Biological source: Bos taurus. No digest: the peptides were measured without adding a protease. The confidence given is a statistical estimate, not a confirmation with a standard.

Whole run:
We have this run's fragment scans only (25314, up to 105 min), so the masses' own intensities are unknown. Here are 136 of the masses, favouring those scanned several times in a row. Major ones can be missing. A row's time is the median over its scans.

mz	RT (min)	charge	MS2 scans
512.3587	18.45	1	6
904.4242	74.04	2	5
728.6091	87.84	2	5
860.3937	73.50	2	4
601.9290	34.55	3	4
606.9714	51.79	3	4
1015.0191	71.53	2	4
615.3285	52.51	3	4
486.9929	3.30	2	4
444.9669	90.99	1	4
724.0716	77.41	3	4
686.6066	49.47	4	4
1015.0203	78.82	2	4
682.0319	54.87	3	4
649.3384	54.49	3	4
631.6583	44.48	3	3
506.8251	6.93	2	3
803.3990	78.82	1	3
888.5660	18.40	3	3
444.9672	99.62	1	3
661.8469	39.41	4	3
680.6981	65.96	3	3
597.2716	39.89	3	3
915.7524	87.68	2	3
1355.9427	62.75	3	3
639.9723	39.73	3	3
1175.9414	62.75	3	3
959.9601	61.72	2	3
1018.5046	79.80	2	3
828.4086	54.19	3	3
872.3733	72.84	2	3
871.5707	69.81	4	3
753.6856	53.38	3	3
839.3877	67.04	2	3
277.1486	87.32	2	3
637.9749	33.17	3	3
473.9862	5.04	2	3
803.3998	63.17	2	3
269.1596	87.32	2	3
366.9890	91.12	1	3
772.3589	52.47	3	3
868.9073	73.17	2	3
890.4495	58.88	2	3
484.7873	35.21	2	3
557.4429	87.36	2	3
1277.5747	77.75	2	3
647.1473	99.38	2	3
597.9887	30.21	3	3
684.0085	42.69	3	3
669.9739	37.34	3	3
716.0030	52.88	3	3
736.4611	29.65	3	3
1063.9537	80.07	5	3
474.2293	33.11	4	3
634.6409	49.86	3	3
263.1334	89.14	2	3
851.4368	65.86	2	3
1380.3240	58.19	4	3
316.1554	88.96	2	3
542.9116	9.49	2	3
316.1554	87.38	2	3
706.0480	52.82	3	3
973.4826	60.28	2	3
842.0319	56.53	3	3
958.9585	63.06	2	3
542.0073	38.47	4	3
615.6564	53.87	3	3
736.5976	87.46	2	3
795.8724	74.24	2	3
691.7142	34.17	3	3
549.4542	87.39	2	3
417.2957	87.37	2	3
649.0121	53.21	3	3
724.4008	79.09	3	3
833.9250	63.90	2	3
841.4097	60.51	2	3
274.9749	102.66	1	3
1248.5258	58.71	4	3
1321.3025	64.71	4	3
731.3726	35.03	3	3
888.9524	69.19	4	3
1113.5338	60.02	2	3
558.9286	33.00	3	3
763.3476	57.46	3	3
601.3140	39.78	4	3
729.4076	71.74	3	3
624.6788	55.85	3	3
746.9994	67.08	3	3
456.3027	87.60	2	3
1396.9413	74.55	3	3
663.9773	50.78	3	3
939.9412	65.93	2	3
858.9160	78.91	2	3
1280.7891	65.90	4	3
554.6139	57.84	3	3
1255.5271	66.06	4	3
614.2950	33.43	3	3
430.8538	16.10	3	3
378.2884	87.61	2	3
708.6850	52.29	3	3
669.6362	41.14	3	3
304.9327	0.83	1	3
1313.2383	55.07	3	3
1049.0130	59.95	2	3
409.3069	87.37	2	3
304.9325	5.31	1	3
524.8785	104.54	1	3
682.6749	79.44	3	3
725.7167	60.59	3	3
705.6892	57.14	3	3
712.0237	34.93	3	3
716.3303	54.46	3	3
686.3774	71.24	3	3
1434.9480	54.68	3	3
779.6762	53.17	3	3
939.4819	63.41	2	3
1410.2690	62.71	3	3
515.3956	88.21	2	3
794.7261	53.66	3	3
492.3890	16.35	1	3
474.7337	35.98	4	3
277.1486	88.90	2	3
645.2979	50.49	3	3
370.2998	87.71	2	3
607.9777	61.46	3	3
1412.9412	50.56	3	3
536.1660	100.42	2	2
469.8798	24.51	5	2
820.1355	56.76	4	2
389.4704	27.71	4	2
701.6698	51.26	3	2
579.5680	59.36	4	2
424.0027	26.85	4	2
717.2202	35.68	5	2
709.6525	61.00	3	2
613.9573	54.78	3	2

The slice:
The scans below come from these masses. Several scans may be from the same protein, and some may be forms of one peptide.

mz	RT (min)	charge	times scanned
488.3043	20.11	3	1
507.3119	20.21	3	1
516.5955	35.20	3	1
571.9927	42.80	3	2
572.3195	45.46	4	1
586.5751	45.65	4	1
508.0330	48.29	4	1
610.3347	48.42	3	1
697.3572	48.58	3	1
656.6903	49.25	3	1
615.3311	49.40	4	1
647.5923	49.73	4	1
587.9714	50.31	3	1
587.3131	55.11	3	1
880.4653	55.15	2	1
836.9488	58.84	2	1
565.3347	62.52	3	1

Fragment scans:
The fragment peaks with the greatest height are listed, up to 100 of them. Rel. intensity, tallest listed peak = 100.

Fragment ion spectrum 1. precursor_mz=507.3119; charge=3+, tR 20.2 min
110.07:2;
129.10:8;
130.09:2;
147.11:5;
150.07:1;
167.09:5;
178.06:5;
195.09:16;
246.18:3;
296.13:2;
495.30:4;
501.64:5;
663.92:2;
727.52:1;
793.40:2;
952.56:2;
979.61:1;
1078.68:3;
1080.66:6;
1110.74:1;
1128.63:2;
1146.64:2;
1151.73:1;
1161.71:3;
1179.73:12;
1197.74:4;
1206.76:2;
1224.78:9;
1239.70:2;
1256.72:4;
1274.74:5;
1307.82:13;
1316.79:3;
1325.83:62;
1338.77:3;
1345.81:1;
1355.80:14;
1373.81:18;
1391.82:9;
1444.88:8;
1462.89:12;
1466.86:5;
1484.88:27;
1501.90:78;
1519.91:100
Peak assignments: 110.07 is imm(H), 129.10 is y1-18, 130.09 is y1-17, 147.11 is y1, 167.09 is a2, 195.09 is b2, 246.18 is y2, 296.13 is b3, 727.52 is y6, 793.40 is b7, 1110.74 is y9, 1128.63 is b10-18, 1146.64 is b10, 1224.78 is y10, 1256.72 is b11-18, 1274.74 is b11, 1307.82 is y11-18, 1325.83 is y11, 1345.81 is a12, 1355.80 is b12-18, 1373.81 is b12, 1444.88 is y12-18, 1462.89 is y12, 1519.91 is precursor
Putative peptide: GHTNNLRPKKKVK - 0.99
Protein: Ubiquitin-ribosomal protein eL40 fusion protein (UBA52, P63048)

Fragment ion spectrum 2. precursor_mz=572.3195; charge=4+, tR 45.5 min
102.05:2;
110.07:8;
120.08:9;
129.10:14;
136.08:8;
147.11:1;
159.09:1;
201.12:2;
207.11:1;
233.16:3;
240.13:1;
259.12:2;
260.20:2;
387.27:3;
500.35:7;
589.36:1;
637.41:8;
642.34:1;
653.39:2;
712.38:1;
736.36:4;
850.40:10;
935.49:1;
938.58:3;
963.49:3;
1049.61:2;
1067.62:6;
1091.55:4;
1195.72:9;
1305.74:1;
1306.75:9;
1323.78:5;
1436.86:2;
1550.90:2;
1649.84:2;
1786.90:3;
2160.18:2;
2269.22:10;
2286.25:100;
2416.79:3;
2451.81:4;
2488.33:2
Peak assignments: 102.05 is imm(E), 110.07 is imm(H), 136.08 is imm(Y), 387.27 is y3, 500.35 is y4, 589.36 is y10-18^2, 637.41 is y5, 653.39 is y11-18^2, 736.36 is b6, 850.40 is b7, 935.49 is a8, 938.58 is y8, 963.49 is b8, 1049.61 is y9-18, 1067.62 is y9, 1091.55 is b9, 1195.72 is y10, 1306.75 is y11-17, 1323.78 is y11, 1436.86 is y12, 1550.90 is y13, 1649.84 is b14, 1786.90 is b15, 2286.25 is precursor
Putative peptide: RTLSDYNIQKESTLHLVLR - 0.99
Protein: Ubiquitin-ribosomal protein eL40 fusion protein (UBA52, P63048) (or a close relative)

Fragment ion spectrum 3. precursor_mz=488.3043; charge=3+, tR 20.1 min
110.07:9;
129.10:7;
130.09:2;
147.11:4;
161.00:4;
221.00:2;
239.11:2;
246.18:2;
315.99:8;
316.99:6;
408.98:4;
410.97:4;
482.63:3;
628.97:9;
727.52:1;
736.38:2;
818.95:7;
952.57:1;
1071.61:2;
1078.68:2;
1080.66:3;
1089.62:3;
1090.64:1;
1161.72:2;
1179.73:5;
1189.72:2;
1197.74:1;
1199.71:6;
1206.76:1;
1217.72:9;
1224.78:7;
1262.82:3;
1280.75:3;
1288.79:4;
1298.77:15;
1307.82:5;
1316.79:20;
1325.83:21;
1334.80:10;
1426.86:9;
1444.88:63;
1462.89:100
Compared with scan 1, this peptide measures about 57.02 Da lighter. Shared peaks include scan 1's y1, y2, y6, y10 and y11. Shifted by that mass: scan 1's b3 to 239.11 (b2 here), b7 to 736.38 (b6 here), b10 to 1089.62 (b9 here), b11 to 1217.72 (b10 here), b12 to 1316.79 (b11 here).
Peak assignments: 110.07 is imm(H), 129.10 is y1-18, 130.09 is y1-17, 147.11 is y1, 239.11 is b2, 246.18 is y2, 727.52 is y6, 736.38 is b6, 1071.61 is b9-18, 1089.62 is b9, 1189.72 is a10, 1199.71 is b10-18, 1217.72 is b10, 1224.78 is y10, 1288.79 is a11, 1298.77 is b11-18, 1307.82 is y11-18, 1316.79 is b11, 1325.83 is y11, 1462.89 is precursor
Putative peptide: HTNNLRPKKKVK - 0.99
Protein: Ubiquitin-ribosomal protein eL40 fusion protein (UBA52, P63048)

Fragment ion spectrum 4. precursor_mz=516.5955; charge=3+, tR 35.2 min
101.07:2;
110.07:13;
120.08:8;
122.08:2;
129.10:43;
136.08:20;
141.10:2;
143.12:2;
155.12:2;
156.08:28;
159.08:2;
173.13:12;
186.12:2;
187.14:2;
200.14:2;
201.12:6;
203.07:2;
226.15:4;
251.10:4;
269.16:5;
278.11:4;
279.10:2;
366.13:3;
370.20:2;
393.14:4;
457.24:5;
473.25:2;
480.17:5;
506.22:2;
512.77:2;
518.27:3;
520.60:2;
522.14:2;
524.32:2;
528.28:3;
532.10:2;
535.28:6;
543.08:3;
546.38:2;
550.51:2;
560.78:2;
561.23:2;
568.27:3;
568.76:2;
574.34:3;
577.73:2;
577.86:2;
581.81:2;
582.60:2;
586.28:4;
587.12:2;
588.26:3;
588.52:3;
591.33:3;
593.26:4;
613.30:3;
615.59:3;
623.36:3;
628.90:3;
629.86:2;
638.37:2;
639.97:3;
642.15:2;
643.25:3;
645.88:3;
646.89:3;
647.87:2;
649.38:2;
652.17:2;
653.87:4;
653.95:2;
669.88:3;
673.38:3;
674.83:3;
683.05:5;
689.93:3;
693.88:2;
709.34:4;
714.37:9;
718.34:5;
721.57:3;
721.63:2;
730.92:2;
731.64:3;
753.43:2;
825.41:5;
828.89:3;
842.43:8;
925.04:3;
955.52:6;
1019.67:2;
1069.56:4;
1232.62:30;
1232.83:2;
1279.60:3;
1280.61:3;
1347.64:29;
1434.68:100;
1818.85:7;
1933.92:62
Peak assignments: 101.07 is imm(Q), 110.07 is imm(H), 136.08 is imm(Y), 156.08 is y1, 173.13 is a2, 201.12 is b2, 203.07 is internal-SD, 251.10 is internal-DY-28, 269.16 is y2, 278.11 is internal-YN, 279.10 is internal-DY, 366.13 is internal-SDY, 370.20 is y3, 393.14 is internal-DYN, 457.24 is y4, 480.17 is internal-SDYN, 506.22 is internal-DYNI, 535.28 is y9^2, 568.27 is y5-18, 586.28 is y5, 593.26 is b5, 709.34 is y12-17^2, 825.41 is y7-17, 842.43 is y7, 955.52 is y8, 1069.56 is y9, 1232.62 is y10, 1347.64 is y11, 1434.68 is y12
Putative peptide: LSDYNIQKESTLH - 0.99
Protein: Ubiquitin-ribosomal protein eL40 fusion protein (UBA52, P63048) (or a close relative)

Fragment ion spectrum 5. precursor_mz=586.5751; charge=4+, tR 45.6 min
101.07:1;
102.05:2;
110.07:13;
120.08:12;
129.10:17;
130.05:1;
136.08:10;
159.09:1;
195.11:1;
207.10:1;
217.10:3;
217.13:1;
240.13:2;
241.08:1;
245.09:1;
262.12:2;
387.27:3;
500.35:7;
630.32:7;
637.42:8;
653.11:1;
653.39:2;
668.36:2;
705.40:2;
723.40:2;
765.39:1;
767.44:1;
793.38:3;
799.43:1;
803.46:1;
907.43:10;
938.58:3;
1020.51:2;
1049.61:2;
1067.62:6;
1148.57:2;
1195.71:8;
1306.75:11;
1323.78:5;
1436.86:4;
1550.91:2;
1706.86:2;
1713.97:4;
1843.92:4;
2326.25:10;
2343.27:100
Against scan 2, this peptide measures about 57.02 Da heavier. Shared peaks include that scan's y4, y5, y8, y9, y10, y11, y12 and y13. Shifted by that mass: scan 2's b6 to 793.38 (b7 here), b7 to 907.43 (b8 here), b8 to 1020.51 (b9 here), b9 to 1148.57 (b10 here), b14 to 1706.86 (b15 here).
Peak assignments: 101.07 is imm(Q), 102.05 is imm(E), 110.07 is imm(H), 136.08 is imm(Y), 387.27 is y3, 500.35 is y4, 630.32 is b6, 637.42 is y5, 653.39 is y11-18^2, 765.39 is a7, 767.44 is y13-17^2, 793.38 is b7, 907.43 is b8, 938.58 is y8, 1020.51 is b9, 1049.61 is y9-18, 1067.62 is y9, 1148.57 is b10, 1195.71 is y10, 1306.75 is y11-17, 1323.78 is y11, 1436.86 is y12, 1550.91 is y13, 1706.86 is b15, 1713.97 is y14, 1843.92 is b16, 2343.27 is precursor
Putative peptide: GRTLSDYNIQKESTLHLVLR - 0.99
Protein: Ubiquitin-ribosomal protein eL40 fusion protein (UBA52, P63048) (or a close relative)

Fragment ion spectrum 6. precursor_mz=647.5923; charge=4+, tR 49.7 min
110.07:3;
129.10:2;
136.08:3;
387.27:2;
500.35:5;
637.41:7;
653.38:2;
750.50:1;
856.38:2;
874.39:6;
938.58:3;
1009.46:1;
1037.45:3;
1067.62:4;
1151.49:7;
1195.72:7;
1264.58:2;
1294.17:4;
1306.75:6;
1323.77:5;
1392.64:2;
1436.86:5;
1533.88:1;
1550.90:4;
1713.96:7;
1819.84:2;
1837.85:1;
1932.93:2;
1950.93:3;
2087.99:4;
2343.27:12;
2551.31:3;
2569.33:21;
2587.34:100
Relative to scan 5, this peptide measures about 244.07 Da heavier. Shared peaks include that scan's y5, y8, y9, y10, y11, y12, y13 and y14. Moved by the same mass: scan 5's b6 to 874.39 (b8 here), b7 to 1037.45 (b9 here), b8 to 1151.49 (b10 here), b9 to 1264.58 (b11 here), b10 to 1392.64 (b12 here).
Peak assignments: 110.07 is imm(H), 136.08 is imm(Y), 387.27 is y3, 500.35 is y4, 637.41 is y5, 653.38 is y11-18^2, 750.50 is y6, 856.38 is b8-18, 874.39 is b8, 938.58 is y8, 1009.46 is a9, 1037.45 is b9, 1067.62 is y9, 1151.49 is b10, 1195.72 is y10, 1264.58 is b11, 1294.17 is precursor^2, 1306.75 is y11-17, 1323.77 is y11, 1392.64 is b12, 1436.86 is y12, 1533.88 is y13-17, 1550.90 is y13, 1713.96 is y14, 1819.84 is b16-18, 1837.85 is b16, 1932.93 is b17-18, 1950.93 is b17, 2087.99 is b18, 2343.27 is y20, 2587.34 is precursor
Putative peptide: EDGRTLSDYNIQKESTLHLVLR - 0.99
Protein: Ubiquitin-ribosomal protein eL40 fusion protein (UBA52, P63048) (or a close relative)

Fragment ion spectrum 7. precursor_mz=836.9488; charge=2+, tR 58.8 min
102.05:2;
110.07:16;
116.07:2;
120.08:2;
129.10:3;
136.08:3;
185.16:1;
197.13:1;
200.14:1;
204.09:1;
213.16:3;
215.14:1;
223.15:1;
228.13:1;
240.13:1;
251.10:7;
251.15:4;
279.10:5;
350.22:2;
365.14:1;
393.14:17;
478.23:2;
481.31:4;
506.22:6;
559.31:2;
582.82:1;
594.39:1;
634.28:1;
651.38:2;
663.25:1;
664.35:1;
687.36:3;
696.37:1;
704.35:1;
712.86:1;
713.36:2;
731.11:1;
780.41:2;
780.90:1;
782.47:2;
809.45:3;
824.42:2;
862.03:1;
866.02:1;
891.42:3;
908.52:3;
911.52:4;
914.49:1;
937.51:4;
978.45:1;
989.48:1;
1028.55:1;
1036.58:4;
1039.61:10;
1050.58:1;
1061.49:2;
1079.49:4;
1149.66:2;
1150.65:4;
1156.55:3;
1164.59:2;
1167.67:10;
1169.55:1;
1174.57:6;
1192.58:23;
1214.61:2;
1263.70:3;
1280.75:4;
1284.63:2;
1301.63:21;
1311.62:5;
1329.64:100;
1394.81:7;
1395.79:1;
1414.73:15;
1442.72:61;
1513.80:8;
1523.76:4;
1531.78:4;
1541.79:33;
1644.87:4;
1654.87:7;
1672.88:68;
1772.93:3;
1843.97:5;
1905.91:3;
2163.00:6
Peak assignments: 102.05 is imm(E), 110.07 is imm(H), 136.08 is imm(Y), 197.13 is internal-TL-18, 200.14 is internal-NI-28, 213.16 is y2-18, 215.14 is internal-TL, 223.15 is internal-LH-28, 228.13 is internal-NI, 251.10 is a2, 251.15 is internal-LH, 279.10 is b2, 350.22 is internal-HLV, 365.14 is a3, 393.14 is b3, 478.23 is a4, 481.31 is y4, 506.22 is b4, 594.39 is y5, 634.28 is b5, 712.86 is b12-18^2, 713.36 is b12-17^2, 782.47 is y7, 891.42 is b7, 911.52 is y8, 978.45 is b8, 1039.61 is y9, 1061.49 is b9-18, 1079.49 is b9, 1149.66 is y10-18, 1150.65 is y10-17, 1167.67 is y10, 1174.57 is b10-18, 1192.58 is b10, 1280.75 is y11, 1301.63 is a11, 1311.62 is b11-18, 1329.64 is b11, 1414.73 is a12, 1442.72 is b12, 1513.80 is a13, 1541.79 is b13, 1672.88 is precursor
Putative peptide: DYNIQKESTLHLVL - 0.99
Protein: Ubiquitin-ribosomal protein eL40 fusion protein (UBA52, P63048) (or a close relative)

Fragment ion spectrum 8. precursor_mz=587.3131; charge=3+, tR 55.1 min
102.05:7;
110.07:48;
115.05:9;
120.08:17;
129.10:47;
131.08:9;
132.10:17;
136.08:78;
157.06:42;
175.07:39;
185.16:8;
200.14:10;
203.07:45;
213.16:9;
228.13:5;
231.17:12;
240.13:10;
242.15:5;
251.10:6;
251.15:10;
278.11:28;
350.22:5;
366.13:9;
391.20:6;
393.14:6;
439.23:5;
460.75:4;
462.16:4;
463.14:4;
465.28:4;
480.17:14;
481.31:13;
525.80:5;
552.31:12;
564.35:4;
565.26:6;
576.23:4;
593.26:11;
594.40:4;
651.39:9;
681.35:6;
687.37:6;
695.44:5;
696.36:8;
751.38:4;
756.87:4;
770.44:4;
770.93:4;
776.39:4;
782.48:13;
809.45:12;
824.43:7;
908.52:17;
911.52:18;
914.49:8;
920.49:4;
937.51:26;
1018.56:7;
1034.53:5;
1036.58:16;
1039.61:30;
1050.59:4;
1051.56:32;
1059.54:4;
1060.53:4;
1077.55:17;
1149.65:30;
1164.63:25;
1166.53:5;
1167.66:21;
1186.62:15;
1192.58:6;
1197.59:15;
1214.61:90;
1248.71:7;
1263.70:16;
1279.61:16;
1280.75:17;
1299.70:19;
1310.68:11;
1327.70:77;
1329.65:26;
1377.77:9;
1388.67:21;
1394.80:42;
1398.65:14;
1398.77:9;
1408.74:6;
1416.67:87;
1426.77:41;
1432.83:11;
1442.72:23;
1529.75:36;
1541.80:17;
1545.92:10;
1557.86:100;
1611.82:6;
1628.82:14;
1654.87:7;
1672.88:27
Compared with scan 7, the neutral mass is about 87.03 Da heavier. The peaks in common include scan 7's y4, y5, y7, y8, y9, y10 and y11. Shifted by that mass: that scan's b2 to 366.13 (b3 here), b3 to 480.17 (b4 here), b4 to 593.26 (b5 here), b9 to 1166.53 (b10 here), b10 to 1279.61 (b11 here).
Peak assignments: 102.05 is imm(E), 110.07 is imm(H), 132.10 is y1, 136.08 is imm(Y), 175.07 is a2, 200.14 is internal-NI-28, 203.07 is b2, 213.16 is y2-18, 228.13 is internal-NI, 231.17 is y2, 242.15 is internal-IQ, 251.15 is internal-LH, 278.11 is internal-YN, 350.22 is internal-HLV, 366.13 is b3, 391.20 is internal-YNI, 393.14 is internal-DYN, 439.23 is internal-STLH, 462.16 is b4-18, 463.14 is b4-17, 465.28 is internal-TLHL, 480.17 is b4, 481.31 is y4, 565.26 is a5, 576.23 is b5-17, 593.26 is b5, 594.40 is y5, 695.44 is y6, 756.87 is b13-17^2, 770.93 is y13-17^2, 782.48 is y7, 911.52 is y8, 1039.61 is y9, 1149.65 is y10-18, 1166.53 is b10, 1167.66 is y10, 1279.61 is b11, 1280.75 is y11, 1377.77 is y12-17, 1388.67 is a12, 1394.80 is y12, 1398.65 is b12-18, 1416.67 is b12, 1529.75 is b13, 1557.86 is y13, 1628.82 is b14, 1654.87 is y14-18, 1672.88 is y14
Putative peptide: SDYNIQKESTLHLVL - 0.99
Protein: Ubiquitin-ribosomal protein eL40 fusion protein (UBA52, P63048) (or a close relative)

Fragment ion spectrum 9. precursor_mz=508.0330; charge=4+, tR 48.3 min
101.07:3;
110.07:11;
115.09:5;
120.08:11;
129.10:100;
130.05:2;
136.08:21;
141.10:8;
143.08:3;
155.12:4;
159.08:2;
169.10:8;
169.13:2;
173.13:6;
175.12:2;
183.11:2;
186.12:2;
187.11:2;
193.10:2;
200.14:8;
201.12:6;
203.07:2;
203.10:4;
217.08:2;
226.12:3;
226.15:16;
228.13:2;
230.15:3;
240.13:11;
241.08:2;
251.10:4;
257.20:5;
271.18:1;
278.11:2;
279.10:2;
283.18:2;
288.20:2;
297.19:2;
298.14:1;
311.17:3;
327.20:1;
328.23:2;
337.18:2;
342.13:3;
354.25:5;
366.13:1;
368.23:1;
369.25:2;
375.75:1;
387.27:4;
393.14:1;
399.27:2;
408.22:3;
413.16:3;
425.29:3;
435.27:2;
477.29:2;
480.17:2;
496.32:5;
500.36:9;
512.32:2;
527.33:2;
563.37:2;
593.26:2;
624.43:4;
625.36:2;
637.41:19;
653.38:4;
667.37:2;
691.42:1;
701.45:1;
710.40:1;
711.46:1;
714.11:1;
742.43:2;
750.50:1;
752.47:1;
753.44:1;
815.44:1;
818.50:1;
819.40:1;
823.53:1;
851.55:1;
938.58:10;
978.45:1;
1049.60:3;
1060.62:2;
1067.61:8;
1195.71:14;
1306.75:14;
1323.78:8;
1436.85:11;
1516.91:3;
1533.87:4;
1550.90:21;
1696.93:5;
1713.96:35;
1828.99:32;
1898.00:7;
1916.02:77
Compared with scan 2, the neutral mass is about 257.15 Da lighter. Recurring here: that scan's y4, y5, y8, y9, y10, y11, y12 and y13. Moved by the same mass: that scan's b7 to 593.26 (b5 here).
Peak assignments: 101.07 is imm(Q), 110.07 is imm(H), 136.08 is imm(Y), 173.13 is a2, 175.12 is y1, 183.11 is b2-18, 200.14 is internal-NI-28, 201.12 is b2, 203.07 is internal-SD, 217.08 is internal-ES, 228.13 is internal-NI, 251.10 is internal-DY-28, 271.18 is y2-17, 278.11 is internal-YN, 279.10 is internal-DY, 288.20 is y2, 298.14 is b3-18, 366.13 is internal-SDY, 375.75 is y6^2, 387.27 is y3, 393.14 is internal-DYN, 480.17 is internal-SDYN, 500.36 is y4, 593.26 is b5, 637.41 is y5, 653.38 is y11-18^2, 750.50 is y6, 851.55 is y7, 938.58 is y8, 1049.60 is y9-18, 1067.61 is y9, 1195.71 is y10, 1306.75 is y11-17, 1323.78 is y11, 1436.85 is y12, 1533.87 is y13-17, 1550.90 is y13, 1696.93 is y14-17, 1713.96 is y14, 1828.99 is y15, 1898.00 is y16-18, 1916.02 is y16
Putative peptide: LSDYNIQKESTLHLVLR - 0.99
Protein: Ubiquitin-ribosomal protein eL40 fusion protein (UBA52, P63048) (or a close relative)

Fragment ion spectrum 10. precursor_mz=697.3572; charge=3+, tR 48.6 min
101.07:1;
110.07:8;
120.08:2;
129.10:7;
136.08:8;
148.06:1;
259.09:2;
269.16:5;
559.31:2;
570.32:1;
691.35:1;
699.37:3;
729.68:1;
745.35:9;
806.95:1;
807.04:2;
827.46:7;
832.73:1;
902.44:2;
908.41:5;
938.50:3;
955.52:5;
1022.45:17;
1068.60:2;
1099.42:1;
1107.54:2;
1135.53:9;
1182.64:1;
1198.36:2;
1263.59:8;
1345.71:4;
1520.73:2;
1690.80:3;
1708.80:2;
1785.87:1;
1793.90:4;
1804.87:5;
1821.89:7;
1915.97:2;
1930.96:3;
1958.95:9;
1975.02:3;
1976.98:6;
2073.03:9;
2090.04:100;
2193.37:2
Peak assignments: 101.07 is imm(Q), 110.07 is imm(H), 136.08 is imm(Y), 269.16 is y2, 570.32 is y5, 691.35 is precursor-18^3, 699.37 is y6, 745.35 is b7, 827.46 is y7, 902.44 is b16-18^2, 908.41 is b8, 938.50 is y8-17, 955.52 is y8, 1022.45 is b9, 1068.60 is y9, 1107.54 is a10, 1135.53 is b10, 1182.64 is y10, 1263.59 is b11, 1345.71 is y11, 1520.73 is b13, 1690.80 is b15-18, 1708.80 is b15, 1793.90 is a16, 1804.87 is b16-17, 1821.89 is b16, 1930.96 is a17, 1958.95 is b17, 1975.02 is y17, 2090.04 is precursor
Putative peptide: DGRTLSDYNIQKESTLHL - 0.99
Protein: Ubiquitin-ribosomal protein eL40 fusion protein (UBA52, P63048) (or a close relative)

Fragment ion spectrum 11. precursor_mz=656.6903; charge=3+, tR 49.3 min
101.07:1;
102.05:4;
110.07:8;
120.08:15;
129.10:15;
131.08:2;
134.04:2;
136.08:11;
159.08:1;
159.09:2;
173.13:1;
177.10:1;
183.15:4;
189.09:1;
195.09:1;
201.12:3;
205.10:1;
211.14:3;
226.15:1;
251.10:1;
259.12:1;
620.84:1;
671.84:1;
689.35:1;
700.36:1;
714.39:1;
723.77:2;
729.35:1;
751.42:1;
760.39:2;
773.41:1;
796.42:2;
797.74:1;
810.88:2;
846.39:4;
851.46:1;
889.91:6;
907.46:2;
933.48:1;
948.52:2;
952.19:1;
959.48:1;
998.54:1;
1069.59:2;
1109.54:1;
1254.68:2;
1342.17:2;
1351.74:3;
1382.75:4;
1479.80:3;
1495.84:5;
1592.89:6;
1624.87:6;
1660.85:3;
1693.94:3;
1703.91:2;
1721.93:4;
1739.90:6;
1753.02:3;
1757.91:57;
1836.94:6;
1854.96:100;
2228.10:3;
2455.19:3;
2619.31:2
Peak assignments: 101.07 is imm(Q), 102.05 is imm(E), 120.08 is imm(F), 134.04 is y1, 183.15 is a2, 211.14 is b2, 689.35 is y6, 760.39 is y7, 773.41 is y13^2, 907.46 is y8, 948.52 is b8, 1592.89 is b14, 1660.85 is y14, 1739.90 is y15-18, 1757.91 is y15, 1836.94 is y16-18, 1854.96 is y16
Putative peptide: IPPDQQRLIFAGKQLED - 0.99
Protein: Ubiquitin-ribosomal protein eL40 fusion protein (UBA52, P63048) (or a close relative)

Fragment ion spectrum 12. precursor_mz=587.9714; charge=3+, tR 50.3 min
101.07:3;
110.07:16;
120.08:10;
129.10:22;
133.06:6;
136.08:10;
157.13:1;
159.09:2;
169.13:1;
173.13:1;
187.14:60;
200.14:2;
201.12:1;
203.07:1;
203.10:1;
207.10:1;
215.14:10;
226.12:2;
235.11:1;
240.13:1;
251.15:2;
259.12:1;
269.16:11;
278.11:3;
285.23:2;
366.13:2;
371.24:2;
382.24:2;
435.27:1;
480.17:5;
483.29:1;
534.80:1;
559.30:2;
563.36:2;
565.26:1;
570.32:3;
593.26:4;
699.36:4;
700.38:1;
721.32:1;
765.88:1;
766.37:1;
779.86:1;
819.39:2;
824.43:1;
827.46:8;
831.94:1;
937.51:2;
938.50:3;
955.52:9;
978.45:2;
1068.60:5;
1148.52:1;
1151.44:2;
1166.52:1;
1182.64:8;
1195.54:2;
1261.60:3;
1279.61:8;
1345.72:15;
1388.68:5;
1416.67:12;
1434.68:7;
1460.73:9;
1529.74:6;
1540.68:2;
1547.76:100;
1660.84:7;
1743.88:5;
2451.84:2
Against scan 10, the neutral mass is about 328.16 Da lighter. The peaks in common include scan 10's y2, y5, y6, y7, y8, y9, y10 and y11.
Peak assignments: 101.07 is imm(Q), 110.07 is imm(H), 136.08 is imm(Y), 173.13 is internal-LS-28, 187.14 is a2, 201.12 is internal-LS, 203.07 is internal-SD, 215.14 is b2, 251.15 is y2-18, 269.16 is y2, 278.11 is internal-YN, 366.13 is internal-SDY, 382.24 is y3, 480.17 is internal-SDYN, 483.29 is y4, 534.80 is y9^2, 570.32 is y5, 699.36 is y6, 765.88 is y13-17^2, 827.46 is y7, 937.51 is y8-18, 938.50 is y8-17, 955.52 is y8, 1068.60 is y9, 1182.64 is y10, 1261.60 is b11-18, 1279.61 is b11, 1345.72 is y11, 1460.73 is y12, 1547.76 is y13, 1660.84 is y14
Putative peptide: TLSDYNIQKESTLHL - 0.99
Protein: Ubiquitin-ribosomal protein eL40 fusion protein (UBA52, P63048) (or a close relative)

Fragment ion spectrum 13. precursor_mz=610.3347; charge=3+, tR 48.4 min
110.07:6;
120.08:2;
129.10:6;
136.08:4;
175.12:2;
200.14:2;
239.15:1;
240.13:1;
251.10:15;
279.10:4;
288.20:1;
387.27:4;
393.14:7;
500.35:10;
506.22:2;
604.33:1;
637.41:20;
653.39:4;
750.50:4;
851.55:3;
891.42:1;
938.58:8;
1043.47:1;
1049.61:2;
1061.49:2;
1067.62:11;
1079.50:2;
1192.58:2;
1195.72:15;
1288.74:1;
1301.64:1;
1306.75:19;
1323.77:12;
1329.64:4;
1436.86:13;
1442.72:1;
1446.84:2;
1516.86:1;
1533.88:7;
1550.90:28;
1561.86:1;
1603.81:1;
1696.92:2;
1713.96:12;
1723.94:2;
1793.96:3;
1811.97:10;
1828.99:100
Compared with scan 7, this peptide measures about 156.10 Da heavier. Recurring here: scan 7's b2, b3, b4, b7, b9, b10, b11 and b12. Moved by the same mass: scan 7's y4 to 637.41 (y5 here), y5 to 750.50 (y6 here), y7 to 938.58 (y8 here), y8 to 1067.62 (y9 here), y9 to 1195.72 (y10 here).
Peak assignments: 110.07 is imm(H), 136.08 is imm(Y), 175.12 is y1, 251.10 is a2, 279.10 is b2, 288.20 is y2, 387.27 is y3, 393.14 is b3, 500.35 is y4, 506.22 is b4, 604.33 is precursor-18^3, 637.41 is y5, 653.39 is y11-18^2, 750.50 is y6, 851.55 is y7, 891.42 is b7, 938.58 is y8, 1049.61 is y9-18, 1061.49 is b9-18, 1067.62 is y9, 1079.50 is b9, 1192.58 is b10, 1195.72 is y10, 1306.75 is y11-17, 1323.77 is y11, 1329.64 is b11, 1436.86 is y12, 1442.72 is b12, 1533.88 is y13-17, 1550.90 is y13, 1696.92 is y14-17, 1713.96 is y14, 1828.99 is precursor
Putative peptide: DYNIQKESTLHLVLR - 0.99
Protein: Ubiquitin-ribosomal protein eL40 fusion protein (UBA52, P63048) (or a close relative)

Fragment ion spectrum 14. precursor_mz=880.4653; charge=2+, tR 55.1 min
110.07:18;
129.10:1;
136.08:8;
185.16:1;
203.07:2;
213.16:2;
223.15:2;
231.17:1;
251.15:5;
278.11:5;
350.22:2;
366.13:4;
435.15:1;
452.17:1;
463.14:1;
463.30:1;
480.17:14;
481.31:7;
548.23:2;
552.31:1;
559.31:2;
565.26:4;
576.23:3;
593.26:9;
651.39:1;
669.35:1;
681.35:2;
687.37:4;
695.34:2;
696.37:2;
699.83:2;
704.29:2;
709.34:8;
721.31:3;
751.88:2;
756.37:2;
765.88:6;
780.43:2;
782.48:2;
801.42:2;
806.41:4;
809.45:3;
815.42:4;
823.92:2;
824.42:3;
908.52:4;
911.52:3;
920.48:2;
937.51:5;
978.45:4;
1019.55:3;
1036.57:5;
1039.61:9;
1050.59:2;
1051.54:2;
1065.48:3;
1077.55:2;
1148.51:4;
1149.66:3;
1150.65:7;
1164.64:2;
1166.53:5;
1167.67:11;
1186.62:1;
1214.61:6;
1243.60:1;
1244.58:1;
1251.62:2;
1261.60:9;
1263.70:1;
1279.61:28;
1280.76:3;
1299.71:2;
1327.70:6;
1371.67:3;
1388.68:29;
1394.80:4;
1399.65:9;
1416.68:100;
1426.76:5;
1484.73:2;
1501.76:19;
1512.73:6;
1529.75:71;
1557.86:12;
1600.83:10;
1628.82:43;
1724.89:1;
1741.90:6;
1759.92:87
Same neutral mass as scan 8, in a different charge state and at about the same time. Shared peaks include scan 8's y4, y7, y8, y9, y10, y11, y12 and y13.
Peak assignments: 110.07 is imm(H), 136.08 is imm(Y), 203.07 is b2, 213.16 is y2-18, 223.15 is internal-LH-28, 231.17 is y2, 251.15 is internal-LH, 278.11 is internal-YN, 350.22 is internal-HLV, 366.13 is b3, 452.17 is a4, 463.14 is b4-17, 463.30 is y4-18, 480.17 is b4, 481.31 is y4, 565.26 is a5, 576.23 is b5-17, 593.26 is b5, 699.83 is b12-18^2, 704.29 is b6-17, 721.31 is b6, 756.37 is b13-18^2, 782.48 is y7, 806.41 is b14-17^2, 911.52 is y8, 978.45 is b8, 1039.61 is y9, 1065.48 is b9, 1148.51 is b10-18, 1149.66 is y10-18, 1150.65 is y10-17, 1166.53 is b10, 1167.67 is y10, 1251.62 is a11, 1261.60 is b11-18, 1279.61 is b11, 1280.76 is y11, 1388.68 is a12, 1394.80 is y12, 1399.65 is b12-17, 1416.68 is b12, 1501.76 is a13, 1512.73 is b13-17, 1529.75 is b13, 1557.86 is y13, 1600.83 is a14, 1628.82 is b14, 1759.92 is precursor
Putative peptide: SDYNIQKESTLHLVL - 0.99
Protein: Ubiquitin-ribosomal protein eL40 fusion protein (UBA52, P63048) (or a close relative)

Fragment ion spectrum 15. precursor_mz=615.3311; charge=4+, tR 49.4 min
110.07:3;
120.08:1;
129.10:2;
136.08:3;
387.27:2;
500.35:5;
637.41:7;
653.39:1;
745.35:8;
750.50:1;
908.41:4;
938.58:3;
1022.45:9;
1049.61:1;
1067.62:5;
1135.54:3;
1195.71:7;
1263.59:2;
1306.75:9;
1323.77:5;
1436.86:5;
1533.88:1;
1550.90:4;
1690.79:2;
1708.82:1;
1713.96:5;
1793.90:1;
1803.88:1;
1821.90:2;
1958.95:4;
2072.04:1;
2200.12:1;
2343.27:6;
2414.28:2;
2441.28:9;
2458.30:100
Relative to scan 5, this peptide measures about 115.02 Da heavier. Shared peaks include that scan's y5, y8, y9, y10, y11, y12, y13 and y14. Moved by the same mass: scan 5's b6 to 745.35 (b7 here), b7 to 908.41 (b8 here), b8 to 1022.45 (b9 here), b9 to 1135.54 (b10 here), b10 to 1263.59 (b11 here).
Peak assignments: 110.07 is imm(H), 136.08 is imm(Y), 387.27 is y3, 500.35 is y4, 637.41 is y5, 653.39 is y11-18^2, 745.35 is b7, 750.50 is y6, 908.41 is b8, 938.58 is y8, 1022.45 is b9, 1049.61 is y9-18, 1067.62 is y9, 1135.54 is b10, 1195.71 is y10, 1263.59 is b11, 1306.75 is y11-17, 1323.77 is y11, 1436.86 is y12, 1533.88 is y13-17, 1550.90 is y13, 1690.79 is b15-18, 1708.82 is b15, 1713.96 is y14, 1793.90 is a16, 1803.88 is b16-18, 1821.90 is b16, 1958.95 is b17, 2072.04 is b18, 2343.27 is y20, 2458.30 is precursor
Putative peptide: DGRTLSDYNIQKESTLHLVLR - 0.99
Protein: Ubiquitin-ribosomal protein eL40 fusion protein (UBA52, P63048) (or a close relative)

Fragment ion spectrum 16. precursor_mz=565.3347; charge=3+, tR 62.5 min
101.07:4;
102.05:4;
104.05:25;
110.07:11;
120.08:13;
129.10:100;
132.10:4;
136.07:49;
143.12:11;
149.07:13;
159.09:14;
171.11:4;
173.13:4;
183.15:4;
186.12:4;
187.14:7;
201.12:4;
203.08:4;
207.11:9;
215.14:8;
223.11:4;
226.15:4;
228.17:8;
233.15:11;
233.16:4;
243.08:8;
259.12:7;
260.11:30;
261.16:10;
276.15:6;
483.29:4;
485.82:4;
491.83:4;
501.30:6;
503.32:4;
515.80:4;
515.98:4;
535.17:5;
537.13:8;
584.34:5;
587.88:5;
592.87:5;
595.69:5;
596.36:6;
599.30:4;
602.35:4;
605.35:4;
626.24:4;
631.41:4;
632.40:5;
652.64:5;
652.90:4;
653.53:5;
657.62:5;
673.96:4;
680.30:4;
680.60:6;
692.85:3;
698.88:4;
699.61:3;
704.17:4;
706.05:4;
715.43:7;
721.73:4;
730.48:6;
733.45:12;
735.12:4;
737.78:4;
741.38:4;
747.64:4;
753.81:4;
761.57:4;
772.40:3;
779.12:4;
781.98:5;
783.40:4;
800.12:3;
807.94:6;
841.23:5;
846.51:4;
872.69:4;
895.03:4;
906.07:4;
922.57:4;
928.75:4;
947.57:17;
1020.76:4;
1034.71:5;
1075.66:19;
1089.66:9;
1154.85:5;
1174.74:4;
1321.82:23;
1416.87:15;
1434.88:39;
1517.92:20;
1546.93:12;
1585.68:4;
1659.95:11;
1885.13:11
Peak assignments: 101.07 is imm(Q), 104.05 is imm(M), 120.08 is imm(F), 132.10 is y1, 215.14 is y2-18, 233.15 is y2, 243.08 is b2-17, 260.11 is b2, 587.88 is y11^2, 632.40 is y6, 715.43 is y7-18, 733.45 is y7, 781.98 is y14^2, 947.57 is y9, 1075.66 is y10, 1174.74 is y11, 1321.82 is y12, 1416.87 is y13-18, 1434.88 is y13
Putative peptide: MQIFVKTLTGKTITL - 0.99
Protein: Ubiquitin-ribosomal protein eL40 fusion protein (UBA52, P63048) (or a close relative)

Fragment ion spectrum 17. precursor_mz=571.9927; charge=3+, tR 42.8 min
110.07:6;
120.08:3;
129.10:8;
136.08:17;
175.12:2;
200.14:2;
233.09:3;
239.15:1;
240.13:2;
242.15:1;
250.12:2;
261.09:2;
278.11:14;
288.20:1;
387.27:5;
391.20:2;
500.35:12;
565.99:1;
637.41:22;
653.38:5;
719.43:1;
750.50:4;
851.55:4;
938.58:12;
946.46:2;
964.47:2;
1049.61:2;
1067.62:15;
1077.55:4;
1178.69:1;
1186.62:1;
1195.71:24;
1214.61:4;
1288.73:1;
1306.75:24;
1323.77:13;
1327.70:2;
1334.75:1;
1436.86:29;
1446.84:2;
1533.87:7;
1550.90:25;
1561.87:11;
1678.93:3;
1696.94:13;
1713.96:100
Against scan 13, the neutral mass is about 115.03 Da lighter. Recurring here: scan 13's y6, y7, y8, y9, y10, y11, y12 and y13. Shifted by that mass: scan 13's b3 to 278.11 (b2 here), b4 to 391.20 (b3 here), b9 to 964.47 (b8 here), b10 to 1077.55 (b9 here), b11 to 1214.61 (b10 here).
Peak assignments: 110.07 is imm(H), 136.08 is imm(Y), 175.12 is y1, 242.15 is internal-IQ, 250.12 is a2, 261.09 is b2-17, 278.11 is b2, 288.20 is y2, 387.27 is y3, 391.20 is b3, 500.35 is y4, 565.99 is precursor-18^3, 637.41 is y5, 653.38 is y11-18^2, 750.50 is y6, 851.55 is y7, 938.58 is y8, 946.46 is b8-18, 964.47 is b8, 1049.61 is y9-18, 1067.62 is y9, 1077.55 is b9, 1178.69 is y10-17, 1186.62 is a10, 1195.71 is y10, 1214.61 is b10, 1306.75 is y11-17, 1323.77 is y11, 1327.70 is b11, 1436.86 is y12, 1533.87 is y13-17, 1550.90 is y13, 1713.96 is precursor
Putative peptide: YNIQKESTLHLVLR - 0.99
Protein: Ubiquitin-ribosomal protein eL40 fusion protein (UBA52, P63048) (or a close relative)

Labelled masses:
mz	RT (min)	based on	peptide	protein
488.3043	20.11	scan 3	HTNNLRPKKKVK	UBA52
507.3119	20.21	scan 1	GHTNNLRPKKKVK	UBA52
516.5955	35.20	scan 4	LSDYNIQKESTLH	UBA52 (or a close relative)
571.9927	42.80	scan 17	YNIQKESTLHLVLR	UBA52 (or a close relative)
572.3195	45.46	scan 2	RTLSDYNIQKESTLHLVLR	UBA52 (or a close relative)
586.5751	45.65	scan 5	GRTLSDYNIQKESTLHLVLR	UBA52 (or a close relative)
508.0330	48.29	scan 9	LSDYNIQKESTLHLVLR	UBA52 (or a close relative)
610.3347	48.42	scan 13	DYNIQKESTLHLVLR	UBA52 (or a close relative)
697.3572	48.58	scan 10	DGRTLSDYNIQKESTLHL	UBA52 (or a close relative)
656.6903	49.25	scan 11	IPPDQQRLIFAGKQLED	UBA52 (or a close relative)
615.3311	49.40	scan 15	DGRTLSDYNIQKESTLHLVLR	UBA52 (or a close relative)
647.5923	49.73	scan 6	EDGRTLSDYNIQKESTLHLVLR	UBA52 (or a close relative)
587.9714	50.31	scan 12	TLSDYNIQKESTLHL	UBA52 (or a close relative)
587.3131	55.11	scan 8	SDYNIQKESTLHLVL	UBA52 (or a close relative)
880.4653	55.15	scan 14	SDYNIQKESTLHLVL	UBA52 (or a close relative)
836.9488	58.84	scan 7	DYNIQKESTLHLVL	UBA52 (or a close relative)
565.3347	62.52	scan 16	MQIFVKTLTGKTITL	UBA52 (or a close relative)

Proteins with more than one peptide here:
- Scans 1, 2, 3, 4, 5, 6, 7, 8, 9, 10, 11, 12, 13, 14, 15, 16 and 17: 16 peptides of Ubiquitin-ribosomal protein eL40 fusion protein (UBA52, P63048). These scans cover residues 1-15, 36-72 and 116-128 of its 128 residues. 14 of the peptides could also come from a close relative.